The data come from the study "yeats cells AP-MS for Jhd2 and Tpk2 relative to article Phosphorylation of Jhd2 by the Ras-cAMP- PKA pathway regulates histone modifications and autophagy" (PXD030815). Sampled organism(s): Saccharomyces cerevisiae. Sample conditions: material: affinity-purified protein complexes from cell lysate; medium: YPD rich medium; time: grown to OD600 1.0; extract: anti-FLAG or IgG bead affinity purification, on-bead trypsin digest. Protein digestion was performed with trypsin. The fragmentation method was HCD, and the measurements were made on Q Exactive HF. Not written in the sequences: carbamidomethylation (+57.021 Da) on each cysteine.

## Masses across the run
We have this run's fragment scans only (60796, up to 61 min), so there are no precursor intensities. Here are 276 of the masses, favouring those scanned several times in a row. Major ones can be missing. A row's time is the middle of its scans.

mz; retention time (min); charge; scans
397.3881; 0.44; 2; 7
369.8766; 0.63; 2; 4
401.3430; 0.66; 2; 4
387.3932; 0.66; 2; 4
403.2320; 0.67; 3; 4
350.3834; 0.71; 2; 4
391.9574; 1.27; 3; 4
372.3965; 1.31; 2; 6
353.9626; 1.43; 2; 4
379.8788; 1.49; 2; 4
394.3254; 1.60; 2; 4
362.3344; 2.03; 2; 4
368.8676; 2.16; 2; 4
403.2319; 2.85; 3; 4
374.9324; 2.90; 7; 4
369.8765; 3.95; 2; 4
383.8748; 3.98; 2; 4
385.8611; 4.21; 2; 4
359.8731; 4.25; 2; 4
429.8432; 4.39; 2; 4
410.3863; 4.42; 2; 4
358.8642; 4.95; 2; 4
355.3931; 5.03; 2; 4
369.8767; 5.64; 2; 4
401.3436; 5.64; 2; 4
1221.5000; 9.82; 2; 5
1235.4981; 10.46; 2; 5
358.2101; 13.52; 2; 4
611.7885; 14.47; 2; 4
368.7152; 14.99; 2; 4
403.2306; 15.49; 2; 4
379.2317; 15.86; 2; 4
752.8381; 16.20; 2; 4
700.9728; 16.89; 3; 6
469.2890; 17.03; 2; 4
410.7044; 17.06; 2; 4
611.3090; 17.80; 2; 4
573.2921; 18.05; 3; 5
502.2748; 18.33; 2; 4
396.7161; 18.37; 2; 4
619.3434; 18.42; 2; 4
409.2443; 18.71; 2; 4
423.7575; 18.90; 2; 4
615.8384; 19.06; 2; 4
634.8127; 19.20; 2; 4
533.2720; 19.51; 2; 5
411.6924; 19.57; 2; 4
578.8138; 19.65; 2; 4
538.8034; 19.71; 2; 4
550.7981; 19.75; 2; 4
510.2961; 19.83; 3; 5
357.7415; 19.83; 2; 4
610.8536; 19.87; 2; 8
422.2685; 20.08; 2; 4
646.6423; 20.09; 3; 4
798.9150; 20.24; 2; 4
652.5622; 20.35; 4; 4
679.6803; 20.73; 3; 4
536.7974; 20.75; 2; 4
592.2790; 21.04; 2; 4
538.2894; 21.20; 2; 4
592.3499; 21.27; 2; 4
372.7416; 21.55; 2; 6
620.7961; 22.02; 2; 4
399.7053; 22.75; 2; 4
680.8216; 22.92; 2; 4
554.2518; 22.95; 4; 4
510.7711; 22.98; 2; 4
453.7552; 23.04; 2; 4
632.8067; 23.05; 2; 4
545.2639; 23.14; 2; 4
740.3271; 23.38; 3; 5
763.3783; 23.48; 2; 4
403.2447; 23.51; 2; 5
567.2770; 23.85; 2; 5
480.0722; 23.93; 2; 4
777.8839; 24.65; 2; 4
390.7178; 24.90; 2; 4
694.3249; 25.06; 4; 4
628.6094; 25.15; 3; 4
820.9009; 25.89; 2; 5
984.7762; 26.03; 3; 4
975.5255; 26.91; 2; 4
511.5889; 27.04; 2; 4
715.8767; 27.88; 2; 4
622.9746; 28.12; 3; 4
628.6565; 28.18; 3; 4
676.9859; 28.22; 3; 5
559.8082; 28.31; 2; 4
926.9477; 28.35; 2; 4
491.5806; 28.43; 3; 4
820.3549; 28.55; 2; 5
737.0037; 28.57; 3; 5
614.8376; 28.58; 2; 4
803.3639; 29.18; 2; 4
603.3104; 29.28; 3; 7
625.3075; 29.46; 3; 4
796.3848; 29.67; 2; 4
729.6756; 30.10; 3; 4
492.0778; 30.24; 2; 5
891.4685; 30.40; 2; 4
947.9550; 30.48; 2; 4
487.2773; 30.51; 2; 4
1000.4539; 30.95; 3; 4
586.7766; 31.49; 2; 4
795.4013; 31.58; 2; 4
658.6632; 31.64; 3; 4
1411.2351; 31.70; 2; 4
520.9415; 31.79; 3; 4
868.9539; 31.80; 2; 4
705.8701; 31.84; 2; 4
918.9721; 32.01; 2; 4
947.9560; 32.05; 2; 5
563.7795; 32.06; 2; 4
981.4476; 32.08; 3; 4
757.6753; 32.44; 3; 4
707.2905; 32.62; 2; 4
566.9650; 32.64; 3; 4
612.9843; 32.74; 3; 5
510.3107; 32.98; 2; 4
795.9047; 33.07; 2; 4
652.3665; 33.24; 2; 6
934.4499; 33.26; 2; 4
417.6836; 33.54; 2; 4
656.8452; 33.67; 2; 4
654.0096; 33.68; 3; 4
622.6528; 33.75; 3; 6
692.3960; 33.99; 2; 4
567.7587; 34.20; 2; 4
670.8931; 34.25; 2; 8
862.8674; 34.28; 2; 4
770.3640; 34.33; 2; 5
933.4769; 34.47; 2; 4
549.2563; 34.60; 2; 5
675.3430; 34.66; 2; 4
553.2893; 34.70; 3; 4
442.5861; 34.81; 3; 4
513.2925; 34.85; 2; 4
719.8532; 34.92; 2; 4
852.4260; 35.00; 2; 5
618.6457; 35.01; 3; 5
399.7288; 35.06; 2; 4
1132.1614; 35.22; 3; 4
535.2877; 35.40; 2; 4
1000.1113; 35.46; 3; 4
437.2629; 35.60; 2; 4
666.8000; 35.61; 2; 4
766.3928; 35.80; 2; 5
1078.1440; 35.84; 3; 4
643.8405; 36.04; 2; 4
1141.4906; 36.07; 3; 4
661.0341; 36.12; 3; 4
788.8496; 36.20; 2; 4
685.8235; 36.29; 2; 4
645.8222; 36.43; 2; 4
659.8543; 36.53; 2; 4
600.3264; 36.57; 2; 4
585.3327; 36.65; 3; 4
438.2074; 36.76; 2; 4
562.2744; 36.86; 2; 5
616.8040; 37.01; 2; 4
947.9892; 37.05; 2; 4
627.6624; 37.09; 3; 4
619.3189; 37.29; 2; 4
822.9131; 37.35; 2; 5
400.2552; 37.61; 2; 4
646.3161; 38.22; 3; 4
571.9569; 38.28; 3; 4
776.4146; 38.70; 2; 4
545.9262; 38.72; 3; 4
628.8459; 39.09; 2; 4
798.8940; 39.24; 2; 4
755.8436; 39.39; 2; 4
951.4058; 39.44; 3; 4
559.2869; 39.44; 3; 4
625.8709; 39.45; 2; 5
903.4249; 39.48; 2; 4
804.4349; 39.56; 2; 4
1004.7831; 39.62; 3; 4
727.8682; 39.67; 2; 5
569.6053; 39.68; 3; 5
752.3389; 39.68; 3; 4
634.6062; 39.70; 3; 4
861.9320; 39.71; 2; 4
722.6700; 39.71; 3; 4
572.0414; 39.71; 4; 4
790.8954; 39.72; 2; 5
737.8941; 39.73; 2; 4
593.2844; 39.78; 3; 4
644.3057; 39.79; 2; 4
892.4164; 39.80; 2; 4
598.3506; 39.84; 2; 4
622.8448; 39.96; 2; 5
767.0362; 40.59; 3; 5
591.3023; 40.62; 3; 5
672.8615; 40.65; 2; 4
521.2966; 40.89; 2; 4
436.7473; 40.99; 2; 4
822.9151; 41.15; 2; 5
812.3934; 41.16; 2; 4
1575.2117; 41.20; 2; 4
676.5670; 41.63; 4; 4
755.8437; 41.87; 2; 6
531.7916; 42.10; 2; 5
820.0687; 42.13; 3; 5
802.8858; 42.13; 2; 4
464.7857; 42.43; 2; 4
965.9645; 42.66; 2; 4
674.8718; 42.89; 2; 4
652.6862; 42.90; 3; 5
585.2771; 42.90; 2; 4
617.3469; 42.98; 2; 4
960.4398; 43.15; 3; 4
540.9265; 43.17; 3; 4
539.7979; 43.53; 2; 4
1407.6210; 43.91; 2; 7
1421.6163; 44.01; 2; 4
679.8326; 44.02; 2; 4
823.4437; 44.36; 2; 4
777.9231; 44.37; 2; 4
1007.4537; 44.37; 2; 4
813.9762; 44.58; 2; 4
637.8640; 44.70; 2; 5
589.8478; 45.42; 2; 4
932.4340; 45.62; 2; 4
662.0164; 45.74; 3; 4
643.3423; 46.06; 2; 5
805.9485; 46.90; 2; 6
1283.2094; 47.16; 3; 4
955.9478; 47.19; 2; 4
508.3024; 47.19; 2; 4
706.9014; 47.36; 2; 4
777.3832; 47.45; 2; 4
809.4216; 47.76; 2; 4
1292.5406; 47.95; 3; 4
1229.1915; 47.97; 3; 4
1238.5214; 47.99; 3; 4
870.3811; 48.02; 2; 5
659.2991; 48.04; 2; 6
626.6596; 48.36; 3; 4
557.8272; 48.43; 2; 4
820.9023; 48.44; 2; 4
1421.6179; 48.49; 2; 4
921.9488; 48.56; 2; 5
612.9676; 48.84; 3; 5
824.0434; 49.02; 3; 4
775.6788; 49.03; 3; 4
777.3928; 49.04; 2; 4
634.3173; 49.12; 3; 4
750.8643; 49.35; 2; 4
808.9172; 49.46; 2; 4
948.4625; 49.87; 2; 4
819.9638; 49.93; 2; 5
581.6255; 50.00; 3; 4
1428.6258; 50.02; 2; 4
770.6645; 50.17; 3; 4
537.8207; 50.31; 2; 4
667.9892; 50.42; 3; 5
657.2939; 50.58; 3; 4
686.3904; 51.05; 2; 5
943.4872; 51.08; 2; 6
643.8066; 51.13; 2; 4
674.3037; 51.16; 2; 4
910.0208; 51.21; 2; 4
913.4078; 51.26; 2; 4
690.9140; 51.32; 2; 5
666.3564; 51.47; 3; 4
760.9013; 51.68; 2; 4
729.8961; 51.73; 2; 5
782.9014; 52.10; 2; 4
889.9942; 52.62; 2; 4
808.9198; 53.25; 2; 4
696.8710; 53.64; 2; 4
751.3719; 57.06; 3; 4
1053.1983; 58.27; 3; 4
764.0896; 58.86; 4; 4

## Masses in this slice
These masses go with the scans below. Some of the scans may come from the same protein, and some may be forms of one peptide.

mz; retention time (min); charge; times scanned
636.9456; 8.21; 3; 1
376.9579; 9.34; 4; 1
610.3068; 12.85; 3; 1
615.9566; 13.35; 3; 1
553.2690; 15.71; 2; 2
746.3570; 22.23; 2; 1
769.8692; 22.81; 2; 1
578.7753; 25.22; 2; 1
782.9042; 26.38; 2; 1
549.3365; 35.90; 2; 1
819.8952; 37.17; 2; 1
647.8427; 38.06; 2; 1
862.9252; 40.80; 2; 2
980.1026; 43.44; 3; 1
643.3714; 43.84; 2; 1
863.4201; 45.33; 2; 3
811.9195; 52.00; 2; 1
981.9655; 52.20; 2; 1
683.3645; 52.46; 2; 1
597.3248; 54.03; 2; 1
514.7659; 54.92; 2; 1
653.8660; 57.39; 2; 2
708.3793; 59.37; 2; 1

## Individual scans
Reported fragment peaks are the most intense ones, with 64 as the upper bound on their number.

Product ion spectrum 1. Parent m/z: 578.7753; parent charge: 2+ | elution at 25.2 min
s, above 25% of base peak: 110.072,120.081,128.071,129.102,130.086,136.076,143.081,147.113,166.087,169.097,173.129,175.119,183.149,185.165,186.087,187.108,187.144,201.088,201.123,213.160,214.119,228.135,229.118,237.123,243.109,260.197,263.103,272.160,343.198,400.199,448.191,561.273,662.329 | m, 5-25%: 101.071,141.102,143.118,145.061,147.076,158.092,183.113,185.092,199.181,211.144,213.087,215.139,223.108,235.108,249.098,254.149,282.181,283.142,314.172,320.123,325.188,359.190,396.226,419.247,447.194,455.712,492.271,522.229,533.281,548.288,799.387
Peaks accounted for: 175.119 y(1) +R | 419.247 y(3) +LM | 548.288 y(4) +E | 662.329 y(5) +N | 799.387 y(6) +H | 400.199 y(6)^2 | 522.229 y(8)^2 +DE | 229.118 b(2) +LD | 158.092 y(1)-NH3 | 455.712 y(7)-H2O^2 | 201.123 a(2) | 110.072 immonium H
Interpretation: LDEHNELMR
Assignment confidence: confident, 99%

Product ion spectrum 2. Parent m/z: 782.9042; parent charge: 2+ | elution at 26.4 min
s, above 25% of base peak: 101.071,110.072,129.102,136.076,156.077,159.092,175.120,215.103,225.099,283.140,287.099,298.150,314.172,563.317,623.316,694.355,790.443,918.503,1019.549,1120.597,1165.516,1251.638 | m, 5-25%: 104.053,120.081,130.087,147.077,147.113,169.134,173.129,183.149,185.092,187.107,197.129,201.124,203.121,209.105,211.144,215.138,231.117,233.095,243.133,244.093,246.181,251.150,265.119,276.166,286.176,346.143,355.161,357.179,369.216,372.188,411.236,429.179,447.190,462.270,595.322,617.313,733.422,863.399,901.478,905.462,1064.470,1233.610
Peaks accounted for: 175.120 y(1) +R | 276.166 y(2) +T | 462.270 y(4) +SV | 563.317 y(5) +T | 733.422 y(7) +GL | 790.443 y(8) +G | 918.503 y(9) +Q | 1019.549 y(10) +T | 1120.597 y(11) +T | 1251.638 y(12) +M | 215.103 b(2) +VD | 314.172 b(3) +V | 901.478 y(9)-NH3 | 617.313 y(12)-H2O^2 | 187.107 a(2) | 286.176 a(3) | 173.129 int(VT-CO) | 197.129 int(LT-H2O) | 201.124 int(VT) | 203.121 int(VM-CO) | 215.138 int(LT) | 231.117 int(VM) | 233.095 int(MT) | 346.143 int(DVM) | 447.190 int(DVMT) | 101.071 immonium Q | 104.053 immonium M
Interpretation: VDVMTTQGGLTSVTR
Assignment confidence: confident, 99%

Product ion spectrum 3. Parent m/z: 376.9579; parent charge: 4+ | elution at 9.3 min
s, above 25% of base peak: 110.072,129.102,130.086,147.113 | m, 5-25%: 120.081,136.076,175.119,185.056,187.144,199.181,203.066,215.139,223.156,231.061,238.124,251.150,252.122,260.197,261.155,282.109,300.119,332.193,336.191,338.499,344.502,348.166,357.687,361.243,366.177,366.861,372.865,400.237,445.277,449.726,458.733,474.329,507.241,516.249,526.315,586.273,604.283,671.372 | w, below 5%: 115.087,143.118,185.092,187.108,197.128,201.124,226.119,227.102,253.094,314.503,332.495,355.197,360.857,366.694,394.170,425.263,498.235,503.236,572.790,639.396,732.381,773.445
Peaks accounted for: 147.113 y(1) +K | 260.197 y(2) +I | 361.243 y(3) +T | 474.329 y(4) +L | 773.445 y(7) +PSD | 251.150 b(2) +HI | 366.177 b(3) +D | 503.236 b(4) +H | 252.122 b(4)^2 | 604.283 b(5) +T | 732.381 b(6) +K | 366.694 b(6)^2 | 458.733 b(8)^2 +PS | 516.249 b(9)^2 +D | 344.502 b(9)^3 | 572.790 b(10)^2 +L | 129.102 y(1)-H2O | 130.086 y(1)-NH3 | 348.166 b(3)-H2O | 586.273 b(5)-H2O | 357.687 b(6)-H2O^2 | 449.726 b(8)-H2O^2 | 507.241 b(9)-H2O^2 | 223.156 a(2) | 185.056 int(SD-H2O) | 185.092 int(PS) | 187.144 int(LT-CO) | 197.128 int(LT-H2O) | 203.066 int(SD) | 215.139 int(LT) | 253.094 int(DH) | 282.109 int(PSD-H2O) | 300.119 int(PSD) | 110.072 immonium H
Interpretation: HIDHTKPSDLTIK
Assignment confidence: confident, 99%

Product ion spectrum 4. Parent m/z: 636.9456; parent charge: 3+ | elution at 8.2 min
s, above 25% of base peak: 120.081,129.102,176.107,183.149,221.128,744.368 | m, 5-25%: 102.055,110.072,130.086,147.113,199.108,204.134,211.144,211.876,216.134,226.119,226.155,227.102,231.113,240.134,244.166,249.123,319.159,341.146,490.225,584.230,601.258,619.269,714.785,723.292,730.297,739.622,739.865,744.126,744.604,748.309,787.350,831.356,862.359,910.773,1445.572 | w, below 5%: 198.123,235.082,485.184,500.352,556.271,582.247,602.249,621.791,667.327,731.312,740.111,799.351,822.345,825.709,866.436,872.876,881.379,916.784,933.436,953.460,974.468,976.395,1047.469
Peaks accounted for: 147.113 y(1) +K | 204.134 y(2) +G | 319.159 y(3) +N[+0.9840] | 490.225 y(5) +GN | 619.269 y(6) +E | 748.309 y(7) +E | 862.359 y(8) +N | 976.395 y(9) +N | 1445.572 y(13) | 723.292 y(13)^2 | 881.379 y(16)^2 +TSK | 249.123 b(2) +FT | 933.436 b(8) | 1047.469 b(9) +N | 129.102 y(1)-H2O | 130.086 y(1)-NH3 | 601.258 y(6)-H2O | 602.249 y(6)-NH3 | 730.297 y(7)-H2O | 714.785 y(13)-NH3^2 | 822.345 y(15)-NH3^2 | 231.113 b(2)-H2O | 221.128 a(2) | 198.123 int(PQ-CO) | 216.134 int(SK) | 226.119 int(PQ) | 226.155 int(KP) | 341.146 int(PQD) | 584.230 int(PQDEN) | 102.055 immonium E | 120.081 immonium F
Interpretation: FTSKPQDENNEEGNN[+0.9840]GK
Assignment confidence: confident, 98%

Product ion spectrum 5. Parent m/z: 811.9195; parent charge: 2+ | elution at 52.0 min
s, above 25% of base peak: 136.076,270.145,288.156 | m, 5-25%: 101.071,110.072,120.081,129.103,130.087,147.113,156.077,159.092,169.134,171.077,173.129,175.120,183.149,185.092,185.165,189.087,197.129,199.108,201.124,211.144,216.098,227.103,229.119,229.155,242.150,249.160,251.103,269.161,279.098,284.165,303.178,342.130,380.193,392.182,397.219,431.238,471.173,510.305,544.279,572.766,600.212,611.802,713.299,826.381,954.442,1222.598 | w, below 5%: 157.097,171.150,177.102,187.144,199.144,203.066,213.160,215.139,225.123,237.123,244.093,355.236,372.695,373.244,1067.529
Peaks accounted for: 156.077 y(1) +H | 269.161 y(2) +L | 397.219 y(3) +Q | 510.305 y(4) +I | 1222.598 y(10) | 611.802 y(10)^2 | 189.087 b(2) +ST | 288.156 b(3) +V | 380.193 y(3)-NH3 | 171.077 b(2)-H2O | 270.145 b(3)-H2O | 342.130 int(PED) | 355.236 int(IIQ) | 471.173 int(PEDE) | 600.212 int(PEDEE) | 713.299 int(PEDEEI) | 101.071 immonium Q | 110.072 immonium H
Interpretation: STVIPEDEEIIQLH
Assignment confidence: confident, 99%

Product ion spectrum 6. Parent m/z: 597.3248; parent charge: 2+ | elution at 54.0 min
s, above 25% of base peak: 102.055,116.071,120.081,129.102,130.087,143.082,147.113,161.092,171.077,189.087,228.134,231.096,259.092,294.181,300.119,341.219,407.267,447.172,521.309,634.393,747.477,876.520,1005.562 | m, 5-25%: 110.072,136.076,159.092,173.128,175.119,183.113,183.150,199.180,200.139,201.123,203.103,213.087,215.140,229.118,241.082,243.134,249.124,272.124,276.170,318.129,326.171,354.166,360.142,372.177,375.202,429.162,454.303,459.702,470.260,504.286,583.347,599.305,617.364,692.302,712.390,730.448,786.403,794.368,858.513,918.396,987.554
Peaks accounted for: 147.113 y(1) +K | 294.181 y(2) +F | 407.267 y(3) +I | 521.309 y(4) +N | 634.393 y(5) +L | 747.477 y(6) +I | 876.520 y(7) +E | 1005.562 y(8) +E | 189.087 b(2) +ST | 318.129 b(3) +E | 447.172 b(4) +E | 129.102 y(1)-H2O | 130.087 y(1)-NH3 | 276.170 y(2)-H2O | 504.286 y(4)-NH3 | 617.364 y(5)-NH3 | 730.448 y(6)-NH3 | 858.513 y(7)-H2O | 987.554 y(8)-H2O | 171.077 b(2)-H2O | 300.119 b(3)-H2O | 429.162 b(4)-H2O | 161.092 a(2) | 200.139 int(LN-CO) | 203.103 int(TE-CO) | 213.087 int(TE-H2O) | 215.140 int(EI-CO) | 228.134 int(LN) | 231.096 int(TE) | 241.082 int(EE-H2O) | 243.134 int(EI) | 259.092 int(EE) | 341.219 int(ILN) | 354.166 int(EEI-H2O) | 360.142 int(TEE) | 372.177 int(EEI) | 375.202 int(NIF) | 454.303 int(ILNI) | 470.260 int(EILN) | 102.055 immonium E | 120.081 immonium F
Interpretation: STEEILNIFK
Assignment confidence: confident, 99%

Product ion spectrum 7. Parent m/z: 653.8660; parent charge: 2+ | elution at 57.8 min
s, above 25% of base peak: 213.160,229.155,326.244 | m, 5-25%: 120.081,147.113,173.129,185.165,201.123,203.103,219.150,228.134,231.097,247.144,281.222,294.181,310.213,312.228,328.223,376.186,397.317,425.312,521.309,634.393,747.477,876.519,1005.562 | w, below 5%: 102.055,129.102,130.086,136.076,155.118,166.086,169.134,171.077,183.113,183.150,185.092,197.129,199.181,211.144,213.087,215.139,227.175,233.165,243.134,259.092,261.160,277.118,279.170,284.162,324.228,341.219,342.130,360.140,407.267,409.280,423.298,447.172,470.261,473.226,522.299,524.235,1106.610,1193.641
Against scan 6, the neutral mass is about 113.08 Da heavier. Shared peaks include that scan's y(1), y(2), y(3), y(4), y(5), y(6), y(7) and y(8).
Peaks accounted for: 147.113 y(1) +K | 294.181 y(2) +F | 407.267 y(3) +I | 521.309 y(4) +N | 634.393 y(5) +L | 747.477 y(6) +I | 876.519 y(7) +E | 1005.562 y(8) +E | 1106.610 y(9) +T | 1193.641 y(10) +S | 201.123 b(2) +LS | 129.102 y(1)-H2O | 130.086 y(1)-NH3 | 183.113 b(2)-H2O | 284.162 b(3)-H2O | 173.129 a(2) | 341.219 int(ILN) | 342.130 int(TEE-H2O) | 360.140 int(TEE) | 447.172 int(STEE) | 470.261 int(EILN) | 473.226 int(TEEI) | 102.055 immonium E | 120.081 immonium F
Interpretation: LSTEEILNIFK
Assignment confidence: confident, 99%

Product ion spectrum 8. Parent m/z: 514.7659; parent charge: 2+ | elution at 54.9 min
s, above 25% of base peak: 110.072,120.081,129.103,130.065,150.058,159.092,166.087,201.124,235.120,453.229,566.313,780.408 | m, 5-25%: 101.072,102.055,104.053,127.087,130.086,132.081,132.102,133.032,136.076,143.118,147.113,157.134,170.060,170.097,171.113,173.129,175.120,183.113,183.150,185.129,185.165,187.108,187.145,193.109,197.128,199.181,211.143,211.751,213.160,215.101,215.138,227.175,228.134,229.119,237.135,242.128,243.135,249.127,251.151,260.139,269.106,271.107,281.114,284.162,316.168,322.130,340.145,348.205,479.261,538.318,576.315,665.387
Peaks accounted for: 150.058 y(1) +M | 249.127 y(2) +V | 576.315 y(5) +LVD | 269.106 b(2) +HM | 340.145 b(3) +A | 453.229 b(4) +L | 566.313 b(5) +L | 665.387 b(6) +V | 780.408 b(7) +D | 322.130 b(3)-H2O | 538.318 a(5) | 316.168 int(MAL) | 104.053 immonium M | 110.072 immonium H
Interpretation: HMALLVDVM
Assignment confidence: confident, 99%

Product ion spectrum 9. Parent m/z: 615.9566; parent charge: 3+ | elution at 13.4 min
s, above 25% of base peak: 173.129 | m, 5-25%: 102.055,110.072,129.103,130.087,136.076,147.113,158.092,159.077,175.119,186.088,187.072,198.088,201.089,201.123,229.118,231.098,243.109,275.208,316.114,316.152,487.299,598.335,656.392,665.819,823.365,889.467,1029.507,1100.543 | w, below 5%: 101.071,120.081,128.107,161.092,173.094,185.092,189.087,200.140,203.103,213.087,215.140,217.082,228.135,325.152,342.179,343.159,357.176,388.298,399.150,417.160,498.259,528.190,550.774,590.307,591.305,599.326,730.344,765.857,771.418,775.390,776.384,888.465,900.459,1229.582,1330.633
Peaks accounted for: 147.113 y(1) +K | 275.208 y(2) +K | 656.392 y(5) +HML | 771.418 y(6) +D | 900.459 y(7) +E | 1029.507 y(8) +E | 1100.543 y(9) +A | 550.774 y(9)^2 | 1229.582 y(10) +E | 1330.633 y(11) +T | 665.819 y(11)^2 | 730.344 y(12)^2 +E | 765.857 y(13)^2 +A | 201.123 b(2) +SL | 316.152 b(3) +D | 129.103 y(1)-H2O | 130.087 y(1)-NH3 | 173.129 a(2) | 159.077 int(DA-CO) | 173.094 int(AE-CO) | 187.072 int(DA) | 201.089 int(AE) | 203.103 int(ET-CO) | 213.087 int(ET-H2O) | 229.118 int(LD) | 231.098 int(ET) | 316.114 int(DAE) | 417.160 int(DAET) | 102.055 immonium E | 110.072 immonium H
Interpretation: SLDAETEAEEDHMLKK
Assignment confidence: confident, 99%

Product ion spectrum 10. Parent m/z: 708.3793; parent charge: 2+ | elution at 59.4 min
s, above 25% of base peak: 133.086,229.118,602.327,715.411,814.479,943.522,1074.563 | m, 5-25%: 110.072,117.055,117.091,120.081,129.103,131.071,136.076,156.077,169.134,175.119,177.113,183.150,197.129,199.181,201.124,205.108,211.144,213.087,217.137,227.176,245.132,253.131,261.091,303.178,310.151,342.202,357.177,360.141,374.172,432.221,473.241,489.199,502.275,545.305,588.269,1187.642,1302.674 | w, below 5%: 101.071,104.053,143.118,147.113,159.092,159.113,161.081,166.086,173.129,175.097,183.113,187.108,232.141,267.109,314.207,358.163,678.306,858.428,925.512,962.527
Peaks accounted for: 175.119 y(1) +R | 232.141 y(2) +G | 303.178 y(3) +A | 432.221 y(4) +E | 545.305 y(5) +I | 602.327 y(6) +G | 715.411 y(7) +L | 814.479 y(8) +V | 943.522 y(9) +E | 1074.563 y(10) +M | 1187.642 y(11) +I | 1302.674 y(12) +D | 229.118 b(2) +ID | 342.202 b(3) +I | 473.241 b(4) +M | 925.512 y(9)-H2O | 201.124 a(2) | 314.207 a(3) | 217.137 int(IM-CO) | 245.132 int(IM) | 261.091 int(ME) | 374.172 int(IME) | 489.199 int(DIME) | 104.053 immonium M
Interpretation: IDIMEVLGIEAGR
Assignment confidence: confident, 99%

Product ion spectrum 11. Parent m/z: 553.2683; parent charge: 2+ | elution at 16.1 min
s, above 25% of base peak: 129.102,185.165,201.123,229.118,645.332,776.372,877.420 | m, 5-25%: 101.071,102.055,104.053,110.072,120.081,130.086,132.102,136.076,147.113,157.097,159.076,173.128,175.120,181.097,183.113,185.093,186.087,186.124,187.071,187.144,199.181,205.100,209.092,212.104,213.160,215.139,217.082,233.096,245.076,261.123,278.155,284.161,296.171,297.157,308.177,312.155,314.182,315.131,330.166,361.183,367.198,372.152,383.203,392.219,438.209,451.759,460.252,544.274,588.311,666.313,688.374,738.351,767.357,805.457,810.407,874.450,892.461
Peaks accounted for: 175.120 y(1) +R | 361.183 y(3) +GE | 460.252 y(4) +V | 588.311 y(5) +Q | 645.332 y(6) +G | 776.372 y(7) +M | 877.420 y(8) +T | 229.118 b(2) +DL | 330.166 b(3) +T | 312.155 b(3)-H2O | 201.123 a(2) | 129.102 int(VG-CO) | 157.097 int(VG) | 159.076 int(GE-CO) | 186.087 int(GQ) | 187.071 int(GE) | 187.144 int(LT-CO) | 205.100 int(TM-CO) | 215.139 int(LT) | 233.096 int(TM) | 101.071 immonium Q | 102.055 immonium E | 104.053 immonium M
Interpretation: DLTMGQVGER
Assignment confidence: confident, 99%

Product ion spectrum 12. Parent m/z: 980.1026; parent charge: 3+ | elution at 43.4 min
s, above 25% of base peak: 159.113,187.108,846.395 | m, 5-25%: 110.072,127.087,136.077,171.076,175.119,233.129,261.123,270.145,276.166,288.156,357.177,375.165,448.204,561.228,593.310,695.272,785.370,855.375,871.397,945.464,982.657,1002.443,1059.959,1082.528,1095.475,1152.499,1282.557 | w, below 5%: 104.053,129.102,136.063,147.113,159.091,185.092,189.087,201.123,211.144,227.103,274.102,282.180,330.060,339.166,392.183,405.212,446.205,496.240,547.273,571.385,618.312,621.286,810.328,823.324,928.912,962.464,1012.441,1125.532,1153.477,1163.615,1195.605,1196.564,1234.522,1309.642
Peaks accounted for: 175.119 y(1) +R | 276.166 y(2) +T | 405.212 y(3) +E | 621.286 y(5) +SE | 846.395 y(7) +PQ | 945.464 y(8) +V | 1082.528 y(9) +H | 1195.605 y(10) +L | 1309.642 y(11) +N | 785.370 y(13)^2 +EM | 871.397 y(15)^2 +GD | 928.912 y(16)^2 +D | 1002.443 y(17)^2 +F | 1059.959 y(18)^2 +D | 1152.499 y(20)^2 +NA | 1282.557 y(22)^2 +PY | 187.108 b(2) +SV | 288.156 b(3) +T | 1095.475 b(20)^2 | 270.145 b(3)-H2O | 357.177 b(4)-H2O | 159.113 a(2) | 171.076 int(TS-H2O) | 185.092 int(SP) | 189.087 int(TS) | 201.123 int(VT) | 233.129 int(PY-CO) | 261.123 int(PY) | 375.165 int(PYN) | 446.205 int(PYNA) | 561.228 int(PYNAD) | 104.053 immonium M | 110.072 immonium H | 136.077 immonium Y
Interpretation: SVTSPYNADFDGDEMNLHVPQSEETR
Assignment confidence: confident, 99%

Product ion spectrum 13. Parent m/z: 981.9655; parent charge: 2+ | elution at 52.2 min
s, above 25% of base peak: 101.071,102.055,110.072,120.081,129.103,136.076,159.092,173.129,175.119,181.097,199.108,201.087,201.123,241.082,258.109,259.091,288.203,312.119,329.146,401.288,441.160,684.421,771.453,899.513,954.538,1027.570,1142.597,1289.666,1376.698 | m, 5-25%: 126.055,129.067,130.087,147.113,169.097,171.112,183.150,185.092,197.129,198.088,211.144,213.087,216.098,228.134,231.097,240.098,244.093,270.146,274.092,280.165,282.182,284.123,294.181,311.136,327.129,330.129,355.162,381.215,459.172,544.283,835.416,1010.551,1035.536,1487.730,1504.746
Peaks accounted for: 175.119 y(1) +R | 288.203 y(2) +L | 401.288 y(3) +L | 684.421 y(5) +PW | 771.453 y(6) +S | 899.513 y(7) +Q | 1027.570 y(8) +Q | 1142.597 y(9) +D | 1289.666 y(10) +F | 1376.698 y(11) +S | 1504.746 y(12) +Q | 259.091 b(2) +EE | 330.129 b(3) +A | 459.172 b(4) +E | 1010.551 y(8)-NH3 | 1487.730 y(12)-NH3 | 241.082 b(2)-H2O | 312.119 b(3)-H2O | 441.160 b(4)-H2O | 102.055 a(1) | 231.097 a(2) | 185.092 int(SP) | 198.088 int(QS-H2O) | 201.087 int(EA) | 216.098 int(QS) | 240.098 int(EQ-H2O) | 244.093 int(DQ) | 258.109 int(EQ) | 311.136 int(AEQ-H2O) | 329.146 int(AEQ) | 101.071 immonium Q | 120.081 immonium F | 159.092 immonium W
Interpretation: EEAEQSFDQQSPWLLR
Assignment confidence: confident, 99%

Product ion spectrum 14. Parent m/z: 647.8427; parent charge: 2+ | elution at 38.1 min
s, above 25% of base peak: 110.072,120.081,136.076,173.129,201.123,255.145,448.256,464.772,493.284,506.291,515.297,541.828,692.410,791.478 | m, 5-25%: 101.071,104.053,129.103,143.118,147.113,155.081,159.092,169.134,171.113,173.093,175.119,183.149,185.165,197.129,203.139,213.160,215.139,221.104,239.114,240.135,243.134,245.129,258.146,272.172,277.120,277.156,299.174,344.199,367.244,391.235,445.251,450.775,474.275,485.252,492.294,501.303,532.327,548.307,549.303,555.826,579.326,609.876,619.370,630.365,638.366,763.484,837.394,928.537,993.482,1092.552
Peaks accounted for: 203.139 y(2) +LA | 837.394 b(8) | 993.482 b(10) +VG | 1092.552 b(11) +V | 104.053 immonium M | 110.072 immonium H
Interpretation: SVVHPGEMVGVLA
Assignment confidence: doubtful, 30%

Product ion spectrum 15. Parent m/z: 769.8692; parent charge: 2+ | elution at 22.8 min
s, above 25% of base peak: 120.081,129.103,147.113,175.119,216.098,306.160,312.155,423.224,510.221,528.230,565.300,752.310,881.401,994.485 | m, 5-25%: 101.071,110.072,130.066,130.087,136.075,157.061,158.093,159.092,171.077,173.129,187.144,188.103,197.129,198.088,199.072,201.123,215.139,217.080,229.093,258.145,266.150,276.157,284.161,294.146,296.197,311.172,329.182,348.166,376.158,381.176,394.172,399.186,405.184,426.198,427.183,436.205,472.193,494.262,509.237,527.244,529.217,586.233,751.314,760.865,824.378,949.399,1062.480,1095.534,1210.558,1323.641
Peaks accounted for: 147.113 y(1) +K | 276.157 y(2) +E | 423.224 y(3) +F | 494.262 y(4) +A | 565.300 y(5) +A | 824.378 y(8) +GSD | 881.401 y(9) +G | 994.485 y(10) +I | 1095.534 y(11) +T | 1210.558 y(12) +D | 1323.641 y(13) +L | 216.098 b(2) +QS | 329.182 b(3) +L | 129.103 y(1)-H2O | 130.087 y(1)-NH3 | 258.145 y(2)-H2O | 198.088 b(2)-H2O | 199.072 b(2)-NH3 | 311.172 b(3)-H2O | 312.155 b(3)-NH3 | 426.198 b(4)-H2O | 427.183 b(4)-NH3 | 527.244 b(5)-H2O | 528.230 b(5)-NH3 | 101.071 a(1) | 188.103 a(2) | 760.865 parent-H2O^2 | 173.129 int(SL-CO) | 187.144 int(TI-CO) | 197.129 int(TI-H2O) | 201.123 int(SL) | 215.139 int(TI) | 217.080 int(DT) | 120.081 immonium F
Interpretation: QSLDTIGGSDAAFEK
Assignment confidence: confident, 99%

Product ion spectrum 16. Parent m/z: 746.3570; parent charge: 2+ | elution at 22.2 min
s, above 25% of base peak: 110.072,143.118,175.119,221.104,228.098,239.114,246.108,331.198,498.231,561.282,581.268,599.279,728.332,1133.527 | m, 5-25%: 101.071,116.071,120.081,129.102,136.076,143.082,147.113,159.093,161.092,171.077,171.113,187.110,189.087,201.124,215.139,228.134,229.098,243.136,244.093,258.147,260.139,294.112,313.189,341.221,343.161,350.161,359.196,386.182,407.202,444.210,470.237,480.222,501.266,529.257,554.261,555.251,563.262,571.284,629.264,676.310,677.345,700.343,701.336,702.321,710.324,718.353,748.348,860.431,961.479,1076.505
Peaks accounted for: 175.119 y(1) +R | 561.282 y(5) | 676.310 y(6) +D | 860.431 y(8) +IA | 961.479 y(9) +T | 1076.505 y(10) +D | 1133.527 y(11) +G | 189.087 b(2) +ST | 246.108 b(3) +G | 359.196 b(4) +I | 171.077 b(2)-H2O | 228.098 b(3)-H2O | 161.092 a(2) | 331.198 a(4) | 228.134 int(GIG) | 244.093 int(ADG) | 343.161 int(GIGD)
Interpretation: STGIGDTIADGPTMR
Assignment confidence: confident, 99%

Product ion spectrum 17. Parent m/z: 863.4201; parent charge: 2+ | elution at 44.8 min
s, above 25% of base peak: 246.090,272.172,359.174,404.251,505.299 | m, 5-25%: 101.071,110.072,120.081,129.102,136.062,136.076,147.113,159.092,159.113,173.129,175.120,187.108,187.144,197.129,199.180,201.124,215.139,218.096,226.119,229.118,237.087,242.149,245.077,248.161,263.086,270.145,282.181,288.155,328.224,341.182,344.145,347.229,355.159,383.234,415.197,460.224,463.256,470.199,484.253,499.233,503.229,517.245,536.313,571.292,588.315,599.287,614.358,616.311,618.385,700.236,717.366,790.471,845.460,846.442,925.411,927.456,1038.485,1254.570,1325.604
Peaks accounted for: 175.120 y(1) +R | 272.172 y(2) +P | 484.253 y(4) +PD | 599.287 y(5) +D | 925.411 y(7) +YY | 1038.485 y(8) +I | 1254.570 y(10) +SE | 1325.604 y(11) +A | 187.108 b(2) +SV | 288.155 b(3) +T | 270.145 b(3)-H2O | 383.234 b(4)-H2O | 159.113 a(2) | 136.076 immonium Y
Interpretation: SVTIASEIYYDPDPR
Assignment confidence: confident, 99%

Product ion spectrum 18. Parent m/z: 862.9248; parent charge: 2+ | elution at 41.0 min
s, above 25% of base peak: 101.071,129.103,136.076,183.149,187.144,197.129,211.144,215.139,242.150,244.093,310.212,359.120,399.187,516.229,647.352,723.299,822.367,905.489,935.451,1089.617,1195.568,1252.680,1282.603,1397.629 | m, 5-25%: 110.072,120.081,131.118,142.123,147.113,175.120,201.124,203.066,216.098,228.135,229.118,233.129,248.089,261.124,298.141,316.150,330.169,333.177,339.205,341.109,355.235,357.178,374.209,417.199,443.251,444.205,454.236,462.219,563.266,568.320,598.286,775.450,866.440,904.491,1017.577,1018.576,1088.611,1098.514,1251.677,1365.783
Peaks accounted for: 147.113 y(1) +K | 333.177 y(3) +GE | 462.219 y(4) +E | 563.266 y(5) +T | 723.299 y(6) +C | 822.367 y(7) +V | 935.451 y(8) +L | 1098.514 y(9) +Y | 1195.568 y(10) +P | 598.286 y(10)^2 | 1282.603 y(11) +S | 1397.629 y(12) +D | 215.139 b(2) +IT | 443.251 b(4) +ID | 129.103 y(1)-H2O | 316.150 y(3)-NH3 | 444.205 y(4)-H2O | 197.129 b(2)-H2O | 310.212 b(3)-H2O | 187.144 a(2) | 201.124 int(ID-CO) | 203.066 int(DS) | 229.118 int(ID) | 233.129 int(PY-CO) | 261.124 int(PY) | 330.169 int(TID) | 374.209 int(PYL) | 417.199 int(TIDS) | 136.076 immonium Y
Interpretation: ITIDSPYLVCTEGEK
Assignment confidence: confident, 99%

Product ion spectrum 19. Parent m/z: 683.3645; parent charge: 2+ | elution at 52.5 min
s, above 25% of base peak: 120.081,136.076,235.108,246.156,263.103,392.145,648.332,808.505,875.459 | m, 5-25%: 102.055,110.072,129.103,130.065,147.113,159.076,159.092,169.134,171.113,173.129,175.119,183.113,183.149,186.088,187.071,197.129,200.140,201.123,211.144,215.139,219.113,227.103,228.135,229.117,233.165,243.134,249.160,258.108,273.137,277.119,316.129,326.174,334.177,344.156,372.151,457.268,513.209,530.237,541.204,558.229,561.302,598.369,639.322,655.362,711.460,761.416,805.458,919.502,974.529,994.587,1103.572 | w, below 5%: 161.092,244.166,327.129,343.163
Peaks accounted for: 175.119 y(1) +R | 598.369 y(5) | 711.460 y(6) +L | 808.505 y(7) +P | 994.587 y(8) +W | 187.071 b(2) +GE | 258.108 b(3) +A | 372.151 b(4) +N | 558.229 b(5) +W | 541.204 b(5)-NH3 | 159.076 a(2) | 344.156 a(4) | 530.237 a(5) | 102.055 immonium E | 159.092 immonium W
Interpretation: GEANWPLPVNIR
Assignment confidence: confident, 99%

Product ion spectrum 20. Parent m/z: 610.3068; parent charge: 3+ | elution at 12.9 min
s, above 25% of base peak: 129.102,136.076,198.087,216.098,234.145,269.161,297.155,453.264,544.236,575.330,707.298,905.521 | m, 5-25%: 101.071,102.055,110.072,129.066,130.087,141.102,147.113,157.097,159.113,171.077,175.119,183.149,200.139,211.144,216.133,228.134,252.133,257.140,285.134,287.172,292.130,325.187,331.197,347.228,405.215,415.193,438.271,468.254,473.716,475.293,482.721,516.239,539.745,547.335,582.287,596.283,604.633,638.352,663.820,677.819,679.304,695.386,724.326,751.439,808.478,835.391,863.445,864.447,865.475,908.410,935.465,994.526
Peaks accounted for: 147.113 y(1) +K | 234.145 y(2) +S | 347.228 y(3) +L | 475.293 y(4) +Q | 638.352 y(5) +Y | 751.439 y(6) +L | 865.475 y(7) +N | 994.526 y(8) +E | 415.193 b(3) +REE | 544.236 b(4) +E | 707.298 b(5) +Y | 835.391 b(6) +K | 482.721 b(7)^2 +E | 539.745 b(8)^2 +N | 596.283 b(9)^2 +L | 677.819 b(10)^2 +Y | 129.102 y(1)-H2O | 130.087 y(1)-NH3 | 216.133 y(2)-H2O | 473.716 b(7)-H2O^2 | 516.239 a(4) | 679.304 a(5) | 604.633 parent-NH3^3 | 405.215 int(LYQ) | 101.071 immonium Q | 102.055 immonium E | 136.076 immonium Y
Interpretation: REEEYKENLYQLSK
Assignment confidence: confident, 99%

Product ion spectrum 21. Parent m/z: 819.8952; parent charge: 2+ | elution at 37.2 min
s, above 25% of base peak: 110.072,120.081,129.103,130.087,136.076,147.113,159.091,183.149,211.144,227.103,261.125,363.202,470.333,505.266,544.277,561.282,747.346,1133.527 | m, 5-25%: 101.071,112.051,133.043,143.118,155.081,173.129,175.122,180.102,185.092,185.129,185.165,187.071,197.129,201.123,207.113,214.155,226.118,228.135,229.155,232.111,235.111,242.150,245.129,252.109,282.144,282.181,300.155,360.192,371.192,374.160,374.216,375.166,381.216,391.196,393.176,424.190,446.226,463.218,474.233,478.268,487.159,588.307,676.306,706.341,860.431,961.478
Relative to scan 16, this peptide measures about 147.08 Da heavier. Shared peaks include scan 16's y(1), y(5), y(6), y(8), y(9) and y(11). Shifted by that mass: that scan's b(3) to 393.176 (b(4) here).
Peaks accounted for: 175.122 y(1) +R | 561.282 y(5) | 676.306 y(6) +D | 747.346 y(7) +A | 860.431 y(8) +I | 961.478 y(9) +T | 1133.527 y(11) +GD | 235.111 b(2) +FS | 393.176 b(4) +TG | 375.166 b(4)-H2O | 207.113 a(2) | 228.135 int(GIG) | 300.155 int(IAD) | 120.081 immonium F
Interpretation: FSTGIGDTIADGPTMR
Assignment confidence: confident, 99%

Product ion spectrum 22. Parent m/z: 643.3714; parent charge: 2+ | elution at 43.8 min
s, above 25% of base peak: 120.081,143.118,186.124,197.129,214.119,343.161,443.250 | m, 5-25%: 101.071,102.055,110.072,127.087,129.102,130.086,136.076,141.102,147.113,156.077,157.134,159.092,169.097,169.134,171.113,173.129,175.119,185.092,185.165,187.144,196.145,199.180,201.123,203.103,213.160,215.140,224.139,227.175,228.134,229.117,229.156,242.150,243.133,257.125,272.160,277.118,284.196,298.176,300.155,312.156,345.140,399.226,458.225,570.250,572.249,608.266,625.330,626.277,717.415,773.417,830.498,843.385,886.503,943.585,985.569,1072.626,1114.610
Peaks accounted for: 147.113 y(1) +K | 717.415 y(6) | 830.498 y(7) +I | 943.585 y(8) +L | 1072.626 y(9) +E | 214.119 b(2) +NV | 343.161 b(3) +E | 129.102 y(1)-H2O | 130.086 y(1)-NH3 | 186.124 a(2) | 345.140 int(SEQ) | 443.250 int(ELIS) | 458.225 int(ISEQ) | 101.071 immonium Q | 102.055 immonium E
Interpretation: NVELISEQLIK
Assignment confidence: confident, 99%

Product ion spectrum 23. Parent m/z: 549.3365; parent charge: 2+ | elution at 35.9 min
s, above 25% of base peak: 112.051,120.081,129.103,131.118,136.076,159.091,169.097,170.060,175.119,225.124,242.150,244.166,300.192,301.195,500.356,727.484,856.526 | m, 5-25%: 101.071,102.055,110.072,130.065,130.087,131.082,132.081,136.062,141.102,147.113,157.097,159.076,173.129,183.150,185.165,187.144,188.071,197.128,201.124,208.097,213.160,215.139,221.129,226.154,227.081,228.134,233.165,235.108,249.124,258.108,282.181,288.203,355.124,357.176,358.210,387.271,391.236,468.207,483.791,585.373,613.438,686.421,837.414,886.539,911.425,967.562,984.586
Peaks accounted for: 175.119 y(1) +R | 288.203 y(2) +L | 387.271 y(3) +V | 500.356 y(4) +L | 613.438 y(5) +L | 727.484 y(6) +N | 856.526 y(7) +E | 984.586 y(8) +Q | 242.150 b(2) +LQ | 967.562 y(8)-NH3 | 483.791 y(8)-H2O^2 | 225.124 b(2)-NH3 | 468.207 b(4)-NH3 | 357.176 int(ENL) | 101.071 immonium Q | 102.055 immonium E
Interpretation: LQENLLVLR
Assignment confidence: confident, 99%

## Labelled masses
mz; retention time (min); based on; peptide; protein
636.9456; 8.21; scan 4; FTSKPQDENNEEGNN[+0.9840]GK; CIC1
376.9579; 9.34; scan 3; HIDHTKPSDLTIK; RPO21
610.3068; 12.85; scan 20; REEEYKENLYQLSK; MRT4
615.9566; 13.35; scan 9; SLDAETEAEEDHMLKK; RPO21
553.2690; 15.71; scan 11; DLTMGQVGER; RPO21
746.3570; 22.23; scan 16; STGIGDTIADGPTMR; RPO21
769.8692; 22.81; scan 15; QSLDTIGGSDAAFEK; RPO21
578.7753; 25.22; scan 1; LDEHNELMR; RPO21
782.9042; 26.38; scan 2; VDVMTTQGGLTSVTR; RPO21
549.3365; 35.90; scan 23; LQENLLVLR; RPO21
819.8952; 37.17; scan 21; FSTGIGDTIADGPTMR; RPO21
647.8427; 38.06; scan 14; SVVHPGEMVGVLA (only a guess); RPO21, if the peptide is right
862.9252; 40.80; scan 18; ITIDSPYLVCTEGEK; MRT4
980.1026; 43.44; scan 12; SVTSPYNADFDGDEMNLHVPQSEETR; RPO21
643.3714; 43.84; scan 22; NVELISEQLIK; CIC1
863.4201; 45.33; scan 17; SVTIASEIYYDPDPR; RPO21
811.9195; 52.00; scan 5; STVIPEDEEIIQLH; RPO21
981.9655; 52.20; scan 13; EEAEQSFDQQSPWLLR; RPO21
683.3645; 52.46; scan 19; GEANWPLPVNIR; RPO21
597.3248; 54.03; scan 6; STEEILNIFK; RPO21
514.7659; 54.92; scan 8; HMALLVDVM; RPO21
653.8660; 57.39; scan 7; LSTEEILNIFK; RPO21
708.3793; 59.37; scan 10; IDIMEVLGIEAGR; RPO21

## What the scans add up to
- Scans 1, 2, 3, 5, 6, 7, 8, 9, 10, 11, 12, 13, 15, 16, 17, 19, 21 and 23: 18 peptides of DNA-directed RNA polymerase II subunit RPB1 (RPO21, P04050). These scans cover residues 115-123, 202-212, 473-498, 662-677, 881-895, 950-961, 972-984, 993-1001, 1145-1173, 1179-1194, 1206-1215, 1247-1262, 1333-1345 and 1367-1386 of its 1733 residues. Scan 14 may belong here too.
- Scans 4 and 22: 2 peptides of Proteasome-interacting protein CIC1 (CIC1, P38779). These scans cover residues 47-63 and 262-272 of its 376 residues.
- Scans 18 and 20: 2 peptides of Ribosome assembly factor MRT4 (MRT4, P33201). These scans cover residues 81-94 and 180-194 of its 236 residues.